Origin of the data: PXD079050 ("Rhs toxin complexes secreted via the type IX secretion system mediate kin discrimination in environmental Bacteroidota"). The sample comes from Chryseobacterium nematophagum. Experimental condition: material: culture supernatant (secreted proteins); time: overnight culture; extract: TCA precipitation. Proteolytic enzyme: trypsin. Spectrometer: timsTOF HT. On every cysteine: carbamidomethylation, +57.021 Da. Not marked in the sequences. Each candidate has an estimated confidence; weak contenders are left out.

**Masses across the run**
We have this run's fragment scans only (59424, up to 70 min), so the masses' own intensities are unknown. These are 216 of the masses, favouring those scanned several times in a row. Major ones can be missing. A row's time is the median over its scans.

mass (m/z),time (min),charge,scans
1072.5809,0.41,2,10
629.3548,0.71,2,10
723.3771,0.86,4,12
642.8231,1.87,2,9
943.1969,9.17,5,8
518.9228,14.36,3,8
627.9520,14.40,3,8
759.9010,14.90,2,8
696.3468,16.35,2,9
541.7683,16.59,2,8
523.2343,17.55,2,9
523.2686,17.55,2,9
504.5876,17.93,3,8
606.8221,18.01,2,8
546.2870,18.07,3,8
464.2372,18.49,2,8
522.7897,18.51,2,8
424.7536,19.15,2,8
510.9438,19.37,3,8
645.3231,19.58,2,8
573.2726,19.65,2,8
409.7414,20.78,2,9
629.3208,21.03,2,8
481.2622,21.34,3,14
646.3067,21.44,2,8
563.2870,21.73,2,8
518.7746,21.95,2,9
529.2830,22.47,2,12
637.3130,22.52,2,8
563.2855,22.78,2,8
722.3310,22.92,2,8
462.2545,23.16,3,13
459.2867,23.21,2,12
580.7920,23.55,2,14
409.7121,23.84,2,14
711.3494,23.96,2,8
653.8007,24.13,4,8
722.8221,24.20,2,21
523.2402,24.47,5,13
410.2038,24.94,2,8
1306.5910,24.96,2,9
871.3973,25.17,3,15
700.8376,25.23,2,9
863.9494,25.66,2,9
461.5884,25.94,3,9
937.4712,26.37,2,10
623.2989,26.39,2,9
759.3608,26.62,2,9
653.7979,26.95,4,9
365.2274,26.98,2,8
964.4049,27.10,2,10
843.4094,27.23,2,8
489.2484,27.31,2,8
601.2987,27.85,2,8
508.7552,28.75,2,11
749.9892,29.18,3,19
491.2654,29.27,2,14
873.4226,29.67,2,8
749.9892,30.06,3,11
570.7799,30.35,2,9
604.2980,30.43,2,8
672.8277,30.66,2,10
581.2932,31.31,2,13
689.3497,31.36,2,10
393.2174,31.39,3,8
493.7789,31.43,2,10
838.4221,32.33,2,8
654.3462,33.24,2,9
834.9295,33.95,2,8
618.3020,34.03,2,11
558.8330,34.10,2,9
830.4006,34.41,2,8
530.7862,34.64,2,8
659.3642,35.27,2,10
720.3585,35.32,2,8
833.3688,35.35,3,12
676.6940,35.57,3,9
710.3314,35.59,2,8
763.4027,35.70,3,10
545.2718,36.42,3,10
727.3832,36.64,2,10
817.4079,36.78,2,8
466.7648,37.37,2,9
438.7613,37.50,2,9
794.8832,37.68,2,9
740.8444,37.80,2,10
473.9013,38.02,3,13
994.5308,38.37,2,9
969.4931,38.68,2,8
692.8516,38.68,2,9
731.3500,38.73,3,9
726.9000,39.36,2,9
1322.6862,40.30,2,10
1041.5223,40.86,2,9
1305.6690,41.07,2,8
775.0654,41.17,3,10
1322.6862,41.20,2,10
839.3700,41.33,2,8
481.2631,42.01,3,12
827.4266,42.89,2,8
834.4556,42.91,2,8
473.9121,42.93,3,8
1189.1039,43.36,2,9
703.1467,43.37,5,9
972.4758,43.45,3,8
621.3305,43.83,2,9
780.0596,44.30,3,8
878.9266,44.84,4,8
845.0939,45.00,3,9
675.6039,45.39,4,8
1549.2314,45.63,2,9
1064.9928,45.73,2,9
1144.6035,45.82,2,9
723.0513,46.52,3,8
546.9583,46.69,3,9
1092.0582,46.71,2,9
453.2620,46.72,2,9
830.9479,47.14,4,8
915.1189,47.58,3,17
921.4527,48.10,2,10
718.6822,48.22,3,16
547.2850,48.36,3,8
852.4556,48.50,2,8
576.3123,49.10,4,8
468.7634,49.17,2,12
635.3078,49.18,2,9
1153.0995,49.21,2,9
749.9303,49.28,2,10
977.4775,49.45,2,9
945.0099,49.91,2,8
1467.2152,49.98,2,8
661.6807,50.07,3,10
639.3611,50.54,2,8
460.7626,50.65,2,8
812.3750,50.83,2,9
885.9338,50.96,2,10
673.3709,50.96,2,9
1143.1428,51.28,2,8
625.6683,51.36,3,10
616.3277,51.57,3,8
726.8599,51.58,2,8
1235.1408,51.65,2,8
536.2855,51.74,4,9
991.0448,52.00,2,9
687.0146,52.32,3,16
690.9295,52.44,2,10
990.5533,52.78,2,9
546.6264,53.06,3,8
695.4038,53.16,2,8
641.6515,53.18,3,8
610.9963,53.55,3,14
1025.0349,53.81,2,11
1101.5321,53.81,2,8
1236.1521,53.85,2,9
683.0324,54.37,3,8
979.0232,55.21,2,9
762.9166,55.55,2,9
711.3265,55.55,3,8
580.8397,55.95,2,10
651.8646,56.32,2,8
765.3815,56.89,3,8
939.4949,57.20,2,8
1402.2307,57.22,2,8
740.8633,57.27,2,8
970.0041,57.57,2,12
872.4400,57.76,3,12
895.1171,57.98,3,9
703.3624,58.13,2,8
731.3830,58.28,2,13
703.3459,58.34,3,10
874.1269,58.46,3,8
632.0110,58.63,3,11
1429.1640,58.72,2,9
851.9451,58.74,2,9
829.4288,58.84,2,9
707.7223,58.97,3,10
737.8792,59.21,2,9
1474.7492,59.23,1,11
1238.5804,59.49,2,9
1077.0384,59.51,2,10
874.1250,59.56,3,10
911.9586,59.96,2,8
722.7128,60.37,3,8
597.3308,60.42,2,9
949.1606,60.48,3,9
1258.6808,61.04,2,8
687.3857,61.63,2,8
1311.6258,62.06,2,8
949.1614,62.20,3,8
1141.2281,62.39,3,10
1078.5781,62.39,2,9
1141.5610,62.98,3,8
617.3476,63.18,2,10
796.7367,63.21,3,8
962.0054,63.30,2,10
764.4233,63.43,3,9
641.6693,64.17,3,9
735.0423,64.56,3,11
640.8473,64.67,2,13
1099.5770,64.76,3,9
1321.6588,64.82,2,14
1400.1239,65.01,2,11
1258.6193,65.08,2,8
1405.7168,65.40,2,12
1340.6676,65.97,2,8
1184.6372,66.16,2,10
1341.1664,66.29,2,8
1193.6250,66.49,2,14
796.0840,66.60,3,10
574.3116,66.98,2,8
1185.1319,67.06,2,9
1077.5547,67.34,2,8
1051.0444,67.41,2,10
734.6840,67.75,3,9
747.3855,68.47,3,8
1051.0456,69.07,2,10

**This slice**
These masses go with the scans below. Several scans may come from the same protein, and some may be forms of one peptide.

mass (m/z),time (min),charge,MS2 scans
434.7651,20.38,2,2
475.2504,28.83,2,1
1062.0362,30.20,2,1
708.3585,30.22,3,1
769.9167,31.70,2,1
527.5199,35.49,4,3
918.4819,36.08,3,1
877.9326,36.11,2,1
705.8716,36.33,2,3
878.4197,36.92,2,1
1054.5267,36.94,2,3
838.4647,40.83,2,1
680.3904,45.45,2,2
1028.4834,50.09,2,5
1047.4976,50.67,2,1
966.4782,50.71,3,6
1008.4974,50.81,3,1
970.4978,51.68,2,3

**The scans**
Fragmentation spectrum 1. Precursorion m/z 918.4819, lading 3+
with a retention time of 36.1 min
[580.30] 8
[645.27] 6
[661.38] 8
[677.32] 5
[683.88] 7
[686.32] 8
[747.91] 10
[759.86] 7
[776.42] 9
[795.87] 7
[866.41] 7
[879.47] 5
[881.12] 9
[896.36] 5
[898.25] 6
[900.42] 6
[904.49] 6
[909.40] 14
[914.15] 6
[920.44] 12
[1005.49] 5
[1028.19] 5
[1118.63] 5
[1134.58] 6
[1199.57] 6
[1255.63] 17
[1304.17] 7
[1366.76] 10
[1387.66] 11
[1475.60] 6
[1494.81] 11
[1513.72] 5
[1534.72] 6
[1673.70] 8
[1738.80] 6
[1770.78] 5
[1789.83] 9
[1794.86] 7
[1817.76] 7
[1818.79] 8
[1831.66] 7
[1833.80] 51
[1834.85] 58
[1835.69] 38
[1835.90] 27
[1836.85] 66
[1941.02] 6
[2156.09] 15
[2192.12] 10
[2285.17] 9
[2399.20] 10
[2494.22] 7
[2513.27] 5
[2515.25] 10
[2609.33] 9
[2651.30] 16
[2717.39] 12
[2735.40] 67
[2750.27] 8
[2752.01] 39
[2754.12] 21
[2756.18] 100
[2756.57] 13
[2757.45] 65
Labelled peaks: y20 = 2156.09, y14 = 1494.81, b12 = 1387.66, y13 = 1366.76, y14(2+) = 747.91, b19 = 2192.12, y8 = 776.42, y7 = 661.38, b24(2+) = 1304.17, y23-H2O = 2494.22, y13(2+) = 683.88, b13 = 1534.72, y18 = 1941.02, y11 = 1118.63
Peptide: LKNNQSQNANFQFTTLKDVGATSVK
P(correct): 0.90
From: Aminopeptidase (D1632_08475, A0A3M7LC71)

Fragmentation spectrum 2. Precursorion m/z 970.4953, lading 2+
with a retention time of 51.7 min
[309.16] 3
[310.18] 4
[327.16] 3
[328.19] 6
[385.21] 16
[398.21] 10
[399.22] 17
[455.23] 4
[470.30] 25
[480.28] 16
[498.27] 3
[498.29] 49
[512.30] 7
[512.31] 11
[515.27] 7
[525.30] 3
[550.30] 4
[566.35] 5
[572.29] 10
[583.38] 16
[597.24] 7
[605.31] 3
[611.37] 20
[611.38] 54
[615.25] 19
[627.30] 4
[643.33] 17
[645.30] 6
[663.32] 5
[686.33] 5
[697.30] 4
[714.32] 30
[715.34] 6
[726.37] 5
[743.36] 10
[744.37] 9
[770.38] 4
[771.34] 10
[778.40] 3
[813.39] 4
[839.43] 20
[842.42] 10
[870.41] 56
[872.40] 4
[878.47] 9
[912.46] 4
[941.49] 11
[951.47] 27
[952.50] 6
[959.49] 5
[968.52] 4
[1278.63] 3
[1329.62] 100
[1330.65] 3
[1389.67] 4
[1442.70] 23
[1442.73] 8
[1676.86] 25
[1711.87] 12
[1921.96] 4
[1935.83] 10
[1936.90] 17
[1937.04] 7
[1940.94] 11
Labelled peaks: y11 = 1329.62, b6 = 611.38, b5 = 498.29, a5 = 470.30, y12 = 1442.70, a6 = 583.38, b4 = 385.21, b5-H2O = 480.28, y15 = 1711.87, b9 = 952.50, b3 = 328.19, y6 = 726.37, y2 = 310.18, y13(2+) = 778.40
Peptide: EVVGIIPEDYVEISSYK
P(correct): 0.99
From: Aminopeptidase (D1632_08475, A0A3M7LC71)

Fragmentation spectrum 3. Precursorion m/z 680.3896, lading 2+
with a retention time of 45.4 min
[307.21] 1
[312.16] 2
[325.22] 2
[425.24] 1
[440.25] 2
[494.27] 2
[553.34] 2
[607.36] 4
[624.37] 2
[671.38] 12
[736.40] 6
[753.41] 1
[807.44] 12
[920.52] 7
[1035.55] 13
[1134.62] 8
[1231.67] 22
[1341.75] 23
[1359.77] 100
Labelled peaks: prec = 1359.77, y11 = 1231.67, y9 = 1035.55, prec-H2O(2+) = 671.38, y7 = 807.44, y10 = 1134.62, y8 = 920.52, y6 = 736.40, y5 = 607.36, y4 = 494.27, b4 = 440.25, internal PVD = 312.16, b3 = 325.22, b6 = 624.37, b5 = 553.34, b8-NH3(2+) = 425.24, b3-H2O = 307.21
Peptide: KPVDLAEIFTAR
P(correct): 0.99
From: Aminopeptidase (D1632_08475, A0A3M7LC71)

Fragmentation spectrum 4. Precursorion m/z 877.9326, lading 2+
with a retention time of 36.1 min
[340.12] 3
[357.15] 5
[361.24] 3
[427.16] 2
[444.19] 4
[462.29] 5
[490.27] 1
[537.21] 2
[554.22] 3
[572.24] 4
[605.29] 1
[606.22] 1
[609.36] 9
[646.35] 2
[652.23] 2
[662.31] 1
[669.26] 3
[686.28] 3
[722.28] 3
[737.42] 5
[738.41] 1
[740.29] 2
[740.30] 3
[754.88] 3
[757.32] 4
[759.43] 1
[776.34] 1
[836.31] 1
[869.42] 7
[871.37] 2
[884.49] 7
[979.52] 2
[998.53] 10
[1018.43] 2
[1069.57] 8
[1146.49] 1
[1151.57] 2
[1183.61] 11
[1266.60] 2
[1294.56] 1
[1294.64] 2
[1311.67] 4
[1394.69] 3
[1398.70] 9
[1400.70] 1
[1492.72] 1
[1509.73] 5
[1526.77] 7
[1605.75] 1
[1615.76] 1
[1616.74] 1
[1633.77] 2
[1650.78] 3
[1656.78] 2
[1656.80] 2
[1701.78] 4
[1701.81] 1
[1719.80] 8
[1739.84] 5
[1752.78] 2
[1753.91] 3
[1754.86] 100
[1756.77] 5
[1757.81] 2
Labelled peaks: prec = 1754.86, y10 = 1183.61, y8 = 998.53, y12 = 1398.70, y5 = 609.36, y9 = 1069.57, y13 = 1526.77, prec-NH3(2+) = 869.42, y7 = 884.49, y13-NH3 = 1509.73, y4 = 462.29, b3 = 357.15, y6 = 737.42, b4 = 444.19, y11 = 1311.67, b7 = 757.32, b5 = 572.24, b6-NH3 = 669.26, b6 = 686.28, b3-NH3 = 340.12, b7-NH3 = 740.30, b5-H2O = 554.22, y13-H2O(2+) = 754.88, y3 = 361.24, b4-NH3 = 427.16, b9 = 1018.43, b8 = 871.37, y11-NH3 = 1294.64, b10 = 1146.49
Peptide: NNQSQNANFQFTTLK
P(correct): 0.99
From: Aminopeptidase (D1632_08475, A0A3M7LC71)

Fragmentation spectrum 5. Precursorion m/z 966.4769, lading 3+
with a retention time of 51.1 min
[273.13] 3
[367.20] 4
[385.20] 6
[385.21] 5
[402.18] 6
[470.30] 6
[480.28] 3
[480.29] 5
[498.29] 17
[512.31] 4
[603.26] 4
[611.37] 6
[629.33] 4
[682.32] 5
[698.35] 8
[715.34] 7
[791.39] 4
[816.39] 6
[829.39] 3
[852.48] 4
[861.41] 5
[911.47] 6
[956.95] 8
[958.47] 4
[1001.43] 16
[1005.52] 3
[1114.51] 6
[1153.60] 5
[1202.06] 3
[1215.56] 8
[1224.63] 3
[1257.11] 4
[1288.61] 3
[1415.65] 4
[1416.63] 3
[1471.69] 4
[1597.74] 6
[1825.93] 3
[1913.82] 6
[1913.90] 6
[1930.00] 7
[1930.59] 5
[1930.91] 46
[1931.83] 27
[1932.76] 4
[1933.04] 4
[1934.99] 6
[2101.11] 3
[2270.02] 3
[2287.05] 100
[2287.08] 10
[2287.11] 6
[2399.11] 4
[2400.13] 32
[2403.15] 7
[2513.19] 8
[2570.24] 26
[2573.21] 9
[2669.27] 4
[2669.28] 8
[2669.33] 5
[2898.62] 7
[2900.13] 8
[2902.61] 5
Relative to scan 2, the neutral mass is about 957.43 Da heavier. The peaks in common include that scan's b4, b5 and b6. Shifted by that mass, divided by the ion's charge: that scan's y11 to 2287.05 (y18 here), y12 to 2400.13 (y19 here), y13(2+) to 1257.11 (y20(2+) here), y15 to 2669.28 (y22 here).
Labelled peaks: y18 = 2287.05, y19 = 2400.13, y21 = 2570.24, b5 = 498.29, y5 = 698.35, y20 = 2513.19, y22 = 2669.28, b4 = 385.20, a5 = 470.30, b6 = 611.37, y6 = 861.41, y20(2+) = 1257.11, b4-H2O = 367.20, b5-H2O = 480.28, y18-NH3 = 2270.02
Peptide: EVVGIIPEDYVEISSYKDYPYYQK
P(correct): 0.90
From: Aminopeptidase (D1632_08475, A0A3M7LC71)
Likely co-fragmented peptide: NWTIEATIGDFGYNNSK/2 at m/z 965.45, with b3 = 402.18, b6 = 715.34, b7 = 816.39, y7 = 829.39, y9 = 1001.43, y10 = 1114.51, y11 = 1215.56, y13 = 1415.65

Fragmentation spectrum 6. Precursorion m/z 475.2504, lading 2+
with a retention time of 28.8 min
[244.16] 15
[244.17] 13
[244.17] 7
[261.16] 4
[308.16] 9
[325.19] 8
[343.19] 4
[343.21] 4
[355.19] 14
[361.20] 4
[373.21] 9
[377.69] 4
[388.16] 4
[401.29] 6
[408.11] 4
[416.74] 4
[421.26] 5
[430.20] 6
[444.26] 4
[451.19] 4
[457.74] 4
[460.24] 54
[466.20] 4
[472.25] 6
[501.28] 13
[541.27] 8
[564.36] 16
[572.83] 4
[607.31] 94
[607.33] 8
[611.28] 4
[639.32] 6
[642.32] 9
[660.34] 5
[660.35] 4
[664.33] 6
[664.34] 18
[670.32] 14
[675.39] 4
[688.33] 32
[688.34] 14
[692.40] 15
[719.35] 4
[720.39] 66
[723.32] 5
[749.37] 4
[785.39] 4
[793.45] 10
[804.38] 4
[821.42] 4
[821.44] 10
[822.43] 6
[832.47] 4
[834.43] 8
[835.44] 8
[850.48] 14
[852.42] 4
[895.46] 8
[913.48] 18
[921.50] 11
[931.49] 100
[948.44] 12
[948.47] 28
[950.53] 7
Labelled peaks: y5 = 607.31, y6 = 720.39, y4 = 460.24, b6-H2O = 688.33, y3-H2O = 355.19, y2 = 244.17, y7 = 821.44, y3 = 373.21, b3-H2O = 325.19, b4-H2O = 472.25, b3 = 343.19, b7-H2O = 785.39
Peptide: QTLFSEPK
P(correct): 0.99
From: Aminopeptidase (D1632_08475, A0A3M7LC71)

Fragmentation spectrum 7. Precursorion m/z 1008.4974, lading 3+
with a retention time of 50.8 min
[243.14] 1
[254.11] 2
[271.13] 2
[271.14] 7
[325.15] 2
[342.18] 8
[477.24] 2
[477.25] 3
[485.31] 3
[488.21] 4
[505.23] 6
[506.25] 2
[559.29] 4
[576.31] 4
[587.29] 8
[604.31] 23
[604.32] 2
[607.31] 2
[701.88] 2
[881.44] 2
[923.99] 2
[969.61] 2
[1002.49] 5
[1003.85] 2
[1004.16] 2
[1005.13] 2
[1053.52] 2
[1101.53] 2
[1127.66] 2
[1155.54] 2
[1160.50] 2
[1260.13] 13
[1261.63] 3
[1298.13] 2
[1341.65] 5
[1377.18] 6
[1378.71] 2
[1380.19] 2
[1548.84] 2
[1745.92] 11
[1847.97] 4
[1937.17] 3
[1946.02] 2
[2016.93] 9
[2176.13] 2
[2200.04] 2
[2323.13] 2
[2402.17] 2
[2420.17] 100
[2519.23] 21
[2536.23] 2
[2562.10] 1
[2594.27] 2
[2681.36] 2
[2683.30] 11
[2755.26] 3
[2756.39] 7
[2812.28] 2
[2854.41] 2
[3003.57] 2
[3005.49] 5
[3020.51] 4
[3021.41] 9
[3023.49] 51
Labelled peaks: y21 = 2420.17, prec = 3023.49, b6 = 604.31, y22 = 2519.23, y22(2+) = 1260.13, b4 = 342.18, b6-NH3 = 587.29, b3 = 271.14, b5 = 505.23, y24(2+) = 1377.18, y23(2+) = 1341.65, prec-H2O(3+) = 1002.49, b5-NH3 = 488.21, a6 = 576.31, a5 = 477.25, b3-NH3 = 254.11, y20 = 2323.13, y5 = 607.31, b4-NH3 = 325.15, internal LFSE = 477.24, y21-H2O = 2402.17, a3 = 243.14
Peptide: NGVAYVPDMDLDQITAENKQTLFSEPK
P(correct): 0.60
From: Aminopeptidase (D1632_08475, A0A3M7LC71), if the peptide is right

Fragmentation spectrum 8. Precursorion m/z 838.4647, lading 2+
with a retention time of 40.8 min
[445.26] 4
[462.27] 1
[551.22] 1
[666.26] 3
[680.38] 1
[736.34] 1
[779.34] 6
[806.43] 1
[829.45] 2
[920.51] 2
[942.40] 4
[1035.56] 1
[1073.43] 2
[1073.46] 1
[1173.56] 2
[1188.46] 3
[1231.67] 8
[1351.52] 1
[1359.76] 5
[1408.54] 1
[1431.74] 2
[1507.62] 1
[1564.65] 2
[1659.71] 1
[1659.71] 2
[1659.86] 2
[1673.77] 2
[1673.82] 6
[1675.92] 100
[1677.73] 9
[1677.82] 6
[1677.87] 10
Against scan 3, the neutral mass is about 316.15 Da heavier. The peaks in common include scan 3's y8, y9 and y11.
Labelled peaks: prec = 1675.92, y11 = 1231.67, y12 = 1359.76, b4 = 445.26, y8 = 920.51, prec-H2O(2+) = 829.45, y12(2+) = 680.38, y9 = 1035.56
Peptide: MGKKPVDLAEIFTAR
P(correct): 0.90
From: Aminopeptidase (D1632_08475, A0A3M7LC71)
Likely co-fragmented peptide: LGVGYDMYLDDM(+15.99)NR/2 at m/z 839.37, with y4 = 551.22, y5 = 666.26, b7 = 736.34, y6 = 779.34, y7 = 942.40, y8 = 1073.43, y9 = 1188.46, y10 = 1351.52, y11 = 1408.54, y12 = 1507.62, y13 = 1564.65

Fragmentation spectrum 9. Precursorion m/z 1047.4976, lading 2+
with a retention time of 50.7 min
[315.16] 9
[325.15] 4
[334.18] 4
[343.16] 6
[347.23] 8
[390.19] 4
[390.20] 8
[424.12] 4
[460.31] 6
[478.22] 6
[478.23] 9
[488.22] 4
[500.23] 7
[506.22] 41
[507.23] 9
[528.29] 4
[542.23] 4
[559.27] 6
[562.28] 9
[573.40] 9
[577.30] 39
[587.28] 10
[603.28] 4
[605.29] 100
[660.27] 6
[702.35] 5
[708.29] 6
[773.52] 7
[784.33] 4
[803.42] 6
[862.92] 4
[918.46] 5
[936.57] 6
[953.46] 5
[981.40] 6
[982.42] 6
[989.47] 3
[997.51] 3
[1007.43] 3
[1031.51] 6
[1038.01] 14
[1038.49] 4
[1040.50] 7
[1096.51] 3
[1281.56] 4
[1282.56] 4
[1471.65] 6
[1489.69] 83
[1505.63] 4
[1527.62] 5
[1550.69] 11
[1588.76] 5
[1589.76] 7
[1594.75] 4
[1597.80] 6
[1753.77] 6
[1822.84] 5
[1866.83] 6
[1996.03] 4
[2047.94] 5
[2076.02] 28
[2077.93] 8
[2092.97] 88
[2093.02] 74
Labelled peaks: b6 = 605.29, y13 = 1489.69, b5 = 506.22, a6 = 577.30, b6-H2O = 587.28, y5 = 562.28, a5 = 478.23, y3 = 390.20, y14 isotope = 1589.76, y7 = 803.42, b4 = 343.16, y13-H2O = 1471.65, y8 = 918.46, y16 = 1822.84, b7 = 702.35, y14 = 1588.76, prec-H2O(2+) = 1038.49, internal VAY = 334.18, b5-H2O = 488.22, b4-H2O = 325.15
Peptide: N(+0.98)GVAYVPDMDLDQITAENK
P(correct): 0.90
From: Aminopeptidase (D1632_08475, A0A3M7LC71)

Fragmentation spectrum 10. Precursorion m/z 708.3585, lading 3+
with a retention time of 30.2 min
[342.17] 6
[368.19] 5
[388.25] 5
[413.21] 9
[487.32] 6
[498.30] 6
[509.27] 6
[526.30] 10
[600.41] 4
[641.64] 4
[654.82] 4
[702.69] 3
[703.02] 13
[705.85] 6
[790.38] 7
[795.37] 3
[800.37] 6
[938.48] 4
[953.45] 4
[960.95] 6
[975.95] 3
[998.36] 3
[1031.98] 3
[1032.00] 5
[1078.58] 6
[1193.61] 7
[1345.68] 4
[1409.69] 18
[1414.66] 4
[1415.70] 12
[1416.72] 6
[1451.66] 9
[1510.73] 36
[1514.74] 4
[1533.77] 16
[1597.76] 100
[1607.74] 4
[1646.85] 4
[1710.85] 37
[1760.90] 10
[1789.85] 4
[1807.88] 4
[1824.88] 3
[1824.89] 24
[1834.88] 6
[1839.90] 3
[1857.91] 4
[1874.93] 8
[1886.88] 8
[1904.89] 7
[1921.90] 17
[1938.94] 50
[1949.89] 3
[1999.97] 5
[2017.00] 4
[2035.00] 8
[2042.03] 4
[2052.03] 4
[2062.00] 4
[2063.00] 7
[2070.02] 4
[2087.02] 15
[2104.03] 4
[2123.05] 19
Labelled peaks: y15 = 1597.76, y18 = 1938.94, y16 = 1710.85, y14 = 1510.73, y17 = 1824.89, prec = 2123.05, y13 = 1409.69, y18-NH3 = 1921.90, y15-CH4SO = 1533.77, y17-CH4SO = 1760.90, b5 = 526.30, b4 = 413.21, y18-CH4SO = 1874.93, y19-NH3 = 2035.00, y11 = 1193.61, y15-H2O(2+) = 790.38, y18-H2O(2+) = 960.95, y5 = 487.32, a5 = 498.30, y10 = 1078.58, b5-NH3 = 509.27, y4 = 388.25, y19 = 2052.03, y6 = 600.41, y13-CH4SO = 1345.68, y16-CH4SO = 1646.85, y12(2+) = 654.82, b18(2+) = 953.45, y17-NH3 = 1807.88
Peptide: ALNNLSTTDDHGM(+15.99)HIVGLAK
P(correct): 0.99
From: Aminopeptidase (D1632_08475, A0A3M7LC71)

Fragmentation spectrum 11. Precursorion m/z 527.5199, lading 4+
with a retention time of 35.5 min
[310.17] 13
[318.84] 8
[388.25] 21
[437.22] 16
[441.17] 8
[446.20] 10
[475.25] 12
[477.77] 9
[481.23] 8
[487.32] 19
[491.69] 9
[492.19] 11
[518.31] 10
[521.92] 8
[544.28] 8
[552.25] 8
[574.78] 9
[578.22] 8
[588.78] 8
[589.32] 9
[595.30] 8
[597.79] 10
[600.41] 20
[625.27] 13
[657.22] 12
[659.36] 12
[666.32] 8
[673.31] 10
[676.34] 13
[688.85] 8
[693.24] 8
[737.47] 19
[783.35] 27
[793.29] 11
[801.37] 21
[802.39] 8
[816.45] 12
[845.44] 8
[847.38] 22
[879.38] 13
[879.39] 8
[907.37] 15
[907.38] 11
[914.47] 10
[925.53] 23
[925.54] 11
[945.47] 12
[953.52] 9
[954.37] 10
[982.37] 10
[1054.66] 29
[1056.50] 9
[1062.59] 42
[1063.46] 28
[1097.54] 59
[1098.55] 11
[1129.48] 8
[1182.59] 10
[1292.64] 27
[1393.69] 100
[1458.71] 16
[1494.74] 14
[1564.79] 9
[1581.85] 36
Compared with scan 10, this peptide measures about 16.00 Da lighter. Recurring here: that scan's y4, y5 and y6. Shifted by that mass, divided by the ion's charge: scan 10's b18(2+) to 945.47, y10 to 1062.59, y13 to 1393.69, y14 to 1494.74.
Labelled peaks: y13 = 1393.69, y10 = 1062.59, y12 = 1292.64, y9 = 925.53, y4 = 388.25, y6 = 600.41, y5 = 487.32, y7 = 737.47, y14 = 1494.74, b18(2+) = 945.47, y11(2+) = 589.32, y13-NH3(2+) = 688.85
Peptide: ALNNLSTTDDHGMHIVGLAK
P(correct): 0.99
From: Aminopeptidase (D1632_08475, A0A3M7LC71)
Likely co-fragmented peptide: HLSHLAWHDPLQEAYYK/4 at m/z 527.77, with y4 = 544.28, b6 = 659.36, b7 = 845.44, y7 = 914.47, b9 = 1097.54

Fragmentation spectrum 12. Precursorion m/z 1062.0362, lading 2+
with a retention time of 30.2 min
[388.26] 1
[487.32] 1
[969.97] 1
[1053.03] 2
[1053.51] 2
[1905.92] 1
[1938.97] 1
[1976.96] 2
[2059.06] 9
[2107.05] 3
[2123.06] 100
Same neutral mass as scan 10, in a different charge state and at about the same time. The peaks in common include scan 10's y4, y5 and y18.
Labelled peaks: prec = 2123.06, b19 = 1976.96, prec-H2O(2+) = 1053.03, prec-NH3(2+) = 1053.51, y4 = 388.26, b18 = 1905.92, y18(2+) = 969.97, y18 = 1938.97, y5 = 487.32
Peptide: ALNNLSTTDDHGM(+15.99)HIVGLAK
P(correct): 0.90
From: Aminopeptidase (D1632_08475, A0A3M7LC71)

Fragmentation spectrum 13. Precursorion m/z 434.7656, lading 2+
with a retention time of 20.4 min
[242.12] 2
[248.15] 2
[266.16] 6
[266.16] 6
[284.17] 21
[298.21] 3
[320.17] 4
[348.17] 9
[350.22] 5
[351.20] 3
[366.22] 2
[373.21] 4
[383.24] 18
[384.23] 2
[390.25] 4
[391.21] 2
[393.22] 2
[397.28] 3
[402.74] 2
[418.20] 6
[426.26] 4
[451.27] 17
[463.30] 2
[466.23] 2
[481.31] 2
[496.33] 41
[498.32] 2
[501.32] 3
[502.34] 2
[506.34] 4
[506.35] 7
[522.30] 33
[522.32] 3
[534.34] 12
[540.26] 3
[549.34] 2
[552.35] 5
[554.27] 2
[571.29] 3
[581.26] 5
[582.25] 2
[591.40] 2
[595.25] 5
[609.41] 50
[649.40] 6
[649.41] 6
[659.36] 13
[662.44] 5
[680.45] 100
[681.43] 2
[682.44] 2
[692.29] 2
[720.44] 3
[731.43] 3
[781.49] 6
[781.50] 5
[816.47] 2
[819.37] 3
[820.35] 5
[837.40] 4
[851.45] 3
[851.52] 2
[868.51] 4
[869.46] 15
Labelled peaks: y6 = 680.45, y5 = 609.41, y4 = 496.33, y2 = 284.17, y3 = 383.24, y2-H2O = 266.16, internal LVH = 350.22, y7 = 781.50, b4 = 373.21, internal AILV = 397.28, internal AIL = 298.21, b3-H2O = 242.12, internal ILVH = 463.30, y3-NH3 = 366.22
Peptide: STAILVHK
P(correct): 0.99
From: Aminopeptidase (D1632_08475, A0A3M7LC71)

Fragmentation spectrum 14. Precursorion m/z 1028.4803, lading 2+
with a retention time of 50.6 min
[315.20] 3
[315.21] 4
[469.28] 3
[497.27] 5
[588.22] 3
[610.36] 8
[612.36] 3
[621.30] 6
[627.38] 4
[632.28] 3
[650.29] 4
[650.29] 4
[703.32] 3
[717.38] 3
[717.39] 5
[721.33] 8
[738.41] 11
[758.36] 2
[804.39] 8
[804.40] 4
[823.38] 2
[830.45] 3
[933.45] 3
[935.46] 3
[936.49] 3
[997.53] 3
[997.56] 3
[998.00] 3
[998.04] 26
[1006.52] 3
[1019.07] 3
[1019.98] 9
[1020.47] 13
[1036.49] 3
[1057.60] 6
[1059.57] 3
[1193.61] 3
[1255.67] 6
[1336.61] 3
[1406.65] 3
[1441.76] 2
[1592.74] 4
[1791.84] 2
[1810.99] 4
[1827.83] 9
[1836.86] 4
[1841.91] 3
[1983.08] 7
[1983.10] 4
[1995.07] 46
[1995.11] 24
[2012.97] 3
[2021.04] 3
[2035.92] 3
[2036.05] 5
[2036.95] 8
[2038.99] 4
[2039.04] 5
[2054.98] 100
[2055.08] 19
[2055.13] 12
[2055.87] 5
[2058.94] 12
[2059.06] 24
Labelled peaks: y8 = 1020.47, b7 = 721.33, y6 = 804.39, b6 = 650.29, y13 = 1592.74, b7-H2O = 703.32, y12 = 1406.65, b6-H2O = 632.28, b10 = 1036.49, y7 = 933.45
Peptide: GYSVGWATDVSEPYFSYK
P(correct): 0.90
From: Aminopeptidase (D1632_08475, A0A3M7LC71)

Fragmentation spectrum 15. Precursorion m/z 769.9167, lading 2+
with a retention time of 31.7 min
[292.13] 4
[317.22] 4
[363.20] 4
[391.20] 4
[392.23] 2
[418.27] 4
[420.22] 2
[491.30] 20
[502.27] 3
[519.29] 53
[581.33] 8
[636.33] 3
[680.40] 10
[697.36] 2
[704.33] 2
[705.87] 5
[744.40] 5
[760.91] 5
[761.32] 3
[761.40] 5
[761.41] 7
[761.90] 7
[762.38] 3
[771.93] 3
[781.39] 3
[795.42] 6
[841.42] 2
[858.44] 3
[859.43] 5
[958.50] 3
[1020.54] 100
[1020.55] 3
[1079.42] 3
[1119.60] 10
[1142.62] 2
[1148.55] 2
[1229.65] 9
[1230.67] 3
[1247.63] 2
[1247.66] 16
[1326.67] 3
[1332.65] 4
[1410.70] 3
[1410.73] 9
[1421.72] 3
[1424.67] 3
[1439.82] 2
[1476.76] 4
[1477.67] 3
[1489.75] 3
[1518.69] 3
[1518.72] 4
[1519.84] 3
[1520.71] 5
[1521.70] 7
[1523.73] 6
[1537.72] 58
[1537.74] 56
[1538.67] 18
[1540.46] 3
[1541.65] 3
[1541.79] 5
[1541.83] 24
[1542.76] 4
Labelled peaks: y9 = 1020.54, b5 = 519.29, a5 = 491.30, y12 = 1247.66, y10 = 1119.60, y6 = 680.40, y12-H2O = 1229.65, y13 = 1410.73, y5 = 581.33, prec-H2O(2+) isotope = 761.41, prec-NH3(2+) isotope = 761.90, y7 = 795.42, b8 = 859.43, y13(2+) = 705.87, b7 = 744.40, prec-NH3(2+) = 761.40, prec-H2O(2+) = 760.91, y4 = 418.27, internal YGA = 292.13, internal YGAV = 391.20, y3 = 317.22, b9 = 958.50, b5-NH3 = 502.27, internal PQDVYT = 704.33, b8-H2O = 841.42, b4 = 420.22, a4 = 392.23, y13-NH3(2+) = 697.36
Peptide: KYGAVPQDVYTGLK
P(correct): 0.99
From: Aminopeptidase (D1632_08475, A0A3M7LC71)

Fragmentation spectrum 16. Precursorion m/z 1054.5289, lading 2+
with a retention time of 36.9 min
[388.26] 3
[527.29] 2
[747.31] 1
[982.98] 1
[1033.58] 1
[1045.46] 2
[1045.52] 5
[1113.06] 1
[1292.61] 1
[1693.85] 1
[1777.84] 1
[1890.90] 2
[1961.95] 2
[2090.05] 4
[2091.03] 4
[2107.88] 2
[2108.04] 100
Labelled peaks: prec-H2O(2+) = 1045.52, y4 = 388.26, b19 = 1961.95, b5 = 527.29, b18 = 1890.90, b17 = 1777.84
Peptide: ALN(+0.98)NLSTTDDHGMHIVGLAK
P(correct): 0.45
Next best: ALNN(+0.98)LSTTDDHGMHIVGLAK - 0.40
From: Aminopeptidase (D1632_08475, A0A3M7LC71)

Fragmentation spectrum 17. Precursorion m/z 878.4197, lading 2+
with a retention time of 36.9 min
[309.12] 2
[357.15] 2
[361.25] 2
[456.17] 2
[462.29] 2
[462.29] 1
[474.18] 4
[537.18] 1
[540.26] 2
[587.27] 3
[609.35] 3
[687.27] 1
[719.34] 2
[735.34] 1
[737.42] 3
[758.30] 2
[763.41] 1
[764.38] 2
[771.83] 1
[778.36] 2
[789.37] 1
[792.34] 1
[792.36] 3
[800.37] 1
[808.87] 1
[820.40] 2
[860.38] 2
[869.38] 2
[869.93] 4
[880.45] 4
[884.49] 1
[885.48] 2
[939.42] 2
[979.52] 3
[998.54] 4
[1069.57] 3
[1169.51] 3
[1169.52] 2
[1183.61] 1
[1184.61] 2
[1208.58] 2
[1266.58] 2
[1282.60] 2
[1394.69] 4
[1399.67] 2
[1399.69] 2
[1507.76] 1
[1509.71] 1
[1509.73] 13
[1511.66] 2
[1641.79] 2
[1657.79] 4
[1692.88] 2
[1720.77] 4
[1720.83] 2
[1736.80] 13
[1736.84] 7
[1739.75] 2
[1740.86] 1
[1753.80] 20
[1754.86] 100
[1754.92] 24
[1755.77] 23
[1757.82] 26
Compared with scan 4, this peptide measures about 0.97 Da heavier. Recurring here: scan 4's y3, y4, y5, y6, y7, y8, y9 and y10. Moved by the same mass: scan 4's b7 to 758.30, y12 to 1399.69.
Labelled peaks: y13-H2O = 1509.73, y8 = 998.54, y9 = 1069.57, y6 = 737.42, y5 = 609.35, y13(2+) = 764.38, b3 = 357.15, y14 = 1641.79, b7 = 758.30, y12 = 1399.69, y3 = 361.25, y10 isotope = 1184.61, y4 = 462.29, y10 = 1183.61, y7 = 884.49, b6 = 687.27
Peptide: NNQSQ(+0.98)NANFQFTTLK
P(correct): 0.55
Next best: NNQSQN(+0.98)ANFQFTTLK - 0.30
From: Aminopeptidase (D1632_08475, A0A3M7LC71)

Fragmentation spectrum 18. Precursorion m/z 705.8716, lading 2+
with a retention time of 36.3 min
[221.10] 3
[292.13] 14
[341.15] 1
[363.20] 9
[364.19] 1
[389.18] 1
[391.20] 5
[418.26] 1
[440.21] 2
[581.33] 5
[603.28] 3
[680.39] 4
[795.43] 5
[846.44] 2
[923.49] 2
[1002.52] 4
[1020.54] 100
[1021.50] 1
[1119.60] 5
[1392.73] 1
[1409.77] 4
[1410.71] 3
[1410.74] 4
Compared with scan 15, this peptide measures about 128.09 Da lighter. The peaks in common include scan 15's y4, y5, y6, y7, y9 and y10. Shifted by that mass: scan 15's b4 to 292.13 (b3 here), b5 to 391.20 (b4 here).
Labelled peaks: y9 = 1020.54, b3 = 292.13, a4 = 363.20, y7 = 795.43, y5 = 581.33, y10 = 1119.60, b4 = 391.20, y9-H2O = 1002.52, y6 = 680.39, internal PQDVY = 603.28, b2 = 221.10, internal VPQD = 440.21, y8 = 923.49, internal PQD = 341.15, y4 = 418.26
Peptide: YGAVPQDVYTGLK
P(correct): 0.99
From: Aminopeptidase (D1632_08475, A0A3M7LC71)

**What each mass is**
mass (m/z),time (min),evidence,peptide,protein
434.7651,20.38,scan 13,STAILVHK,Aminopeptidase (A0A3M7LC71)
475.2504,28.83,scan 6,QTLFSEPK,Aminopeptidase (A0A3M7LC71)
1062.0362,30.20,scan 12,ALNNLSTTDDHGM(+15.99)HIVGLAK,Aminopeptidase (A0A3M7LC71)
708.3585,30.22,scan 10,ALNNLSTTDDHGM(+15.99)HIVGLAK,Aminopeptidase (A0A3M7LC71)
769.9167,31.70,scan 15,KYGAVPQDVYTGLK,Aminopeptidase (A0A3M7LC71)
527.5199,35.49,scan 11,ALNNLSTTDDHGMHIVGLAK,Aminopeptidase (A0A3M7LC71)
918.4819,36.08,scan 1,LKNNQSQNANFQFTTLKDVGATSVK,Aminopeptidase (A0A3M7LC71)
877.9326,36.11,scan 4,NNQSQNANFQFTTLK,Aminopeptidase (A0A3M7LC71)
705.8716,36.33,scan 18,YGAVPQDVYTGLK,Aminopeptidase (A0A3M7LC71)
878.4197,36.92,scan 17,NNQSQ(+0.98)NANFQFTTLK (site uncertain),Aminopeptidase (A0A3M7LC71)
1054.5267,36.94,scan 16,ALN(+0.98)NLSTTDDHGMHIVGLAK (site uncertain),Aminopeptidase (A0A3M7LC71)
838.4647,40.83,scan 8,MGKKPVDLAEIFTAR,Aminopeptidase (A0A3M7LC71)
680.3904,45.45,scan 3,KPVDLAEIFTAR,Aminopeptidase (A0A3M7LC71)
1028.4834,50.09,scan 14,GYSVGWATDVSEPYFSYK,Aminopeptidase (A0A3M7LC71)
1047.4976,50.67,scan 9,N(+0.98)GVAYVPDMDLDQITAENK,Aminopeptidase (A0A3M7LC71)
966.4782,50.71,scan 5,EVVGIIPEDYVEISSYKDYPYYQK,Aminopeptidase (A0A3M7LC71)
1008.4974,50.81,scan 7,NGVAYVPDMDLDQITAENKQTLFSEPK (uncertain),"Aminopeptidase (A0A3M7LC71), if the peptide is right"
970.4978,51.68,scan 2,EVVGIIPEDYVEISSYK,Aminopeptidase (A0A3M7LC71)

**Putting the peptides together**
- Scans 1, 2, 3, 4, 5, 6, 8, 9, 10, 11, 12, 13, 14, 15, 16, 17 and 18: 13 peptides of Aminopeptidase (D1632_08475, A0A3M7LC71). These scans cover residues 29-53, 77-91, 125-138, 207-230, 263-307, 320-339 and 374-381 of its 400 residues. Scan 7 may belong here too.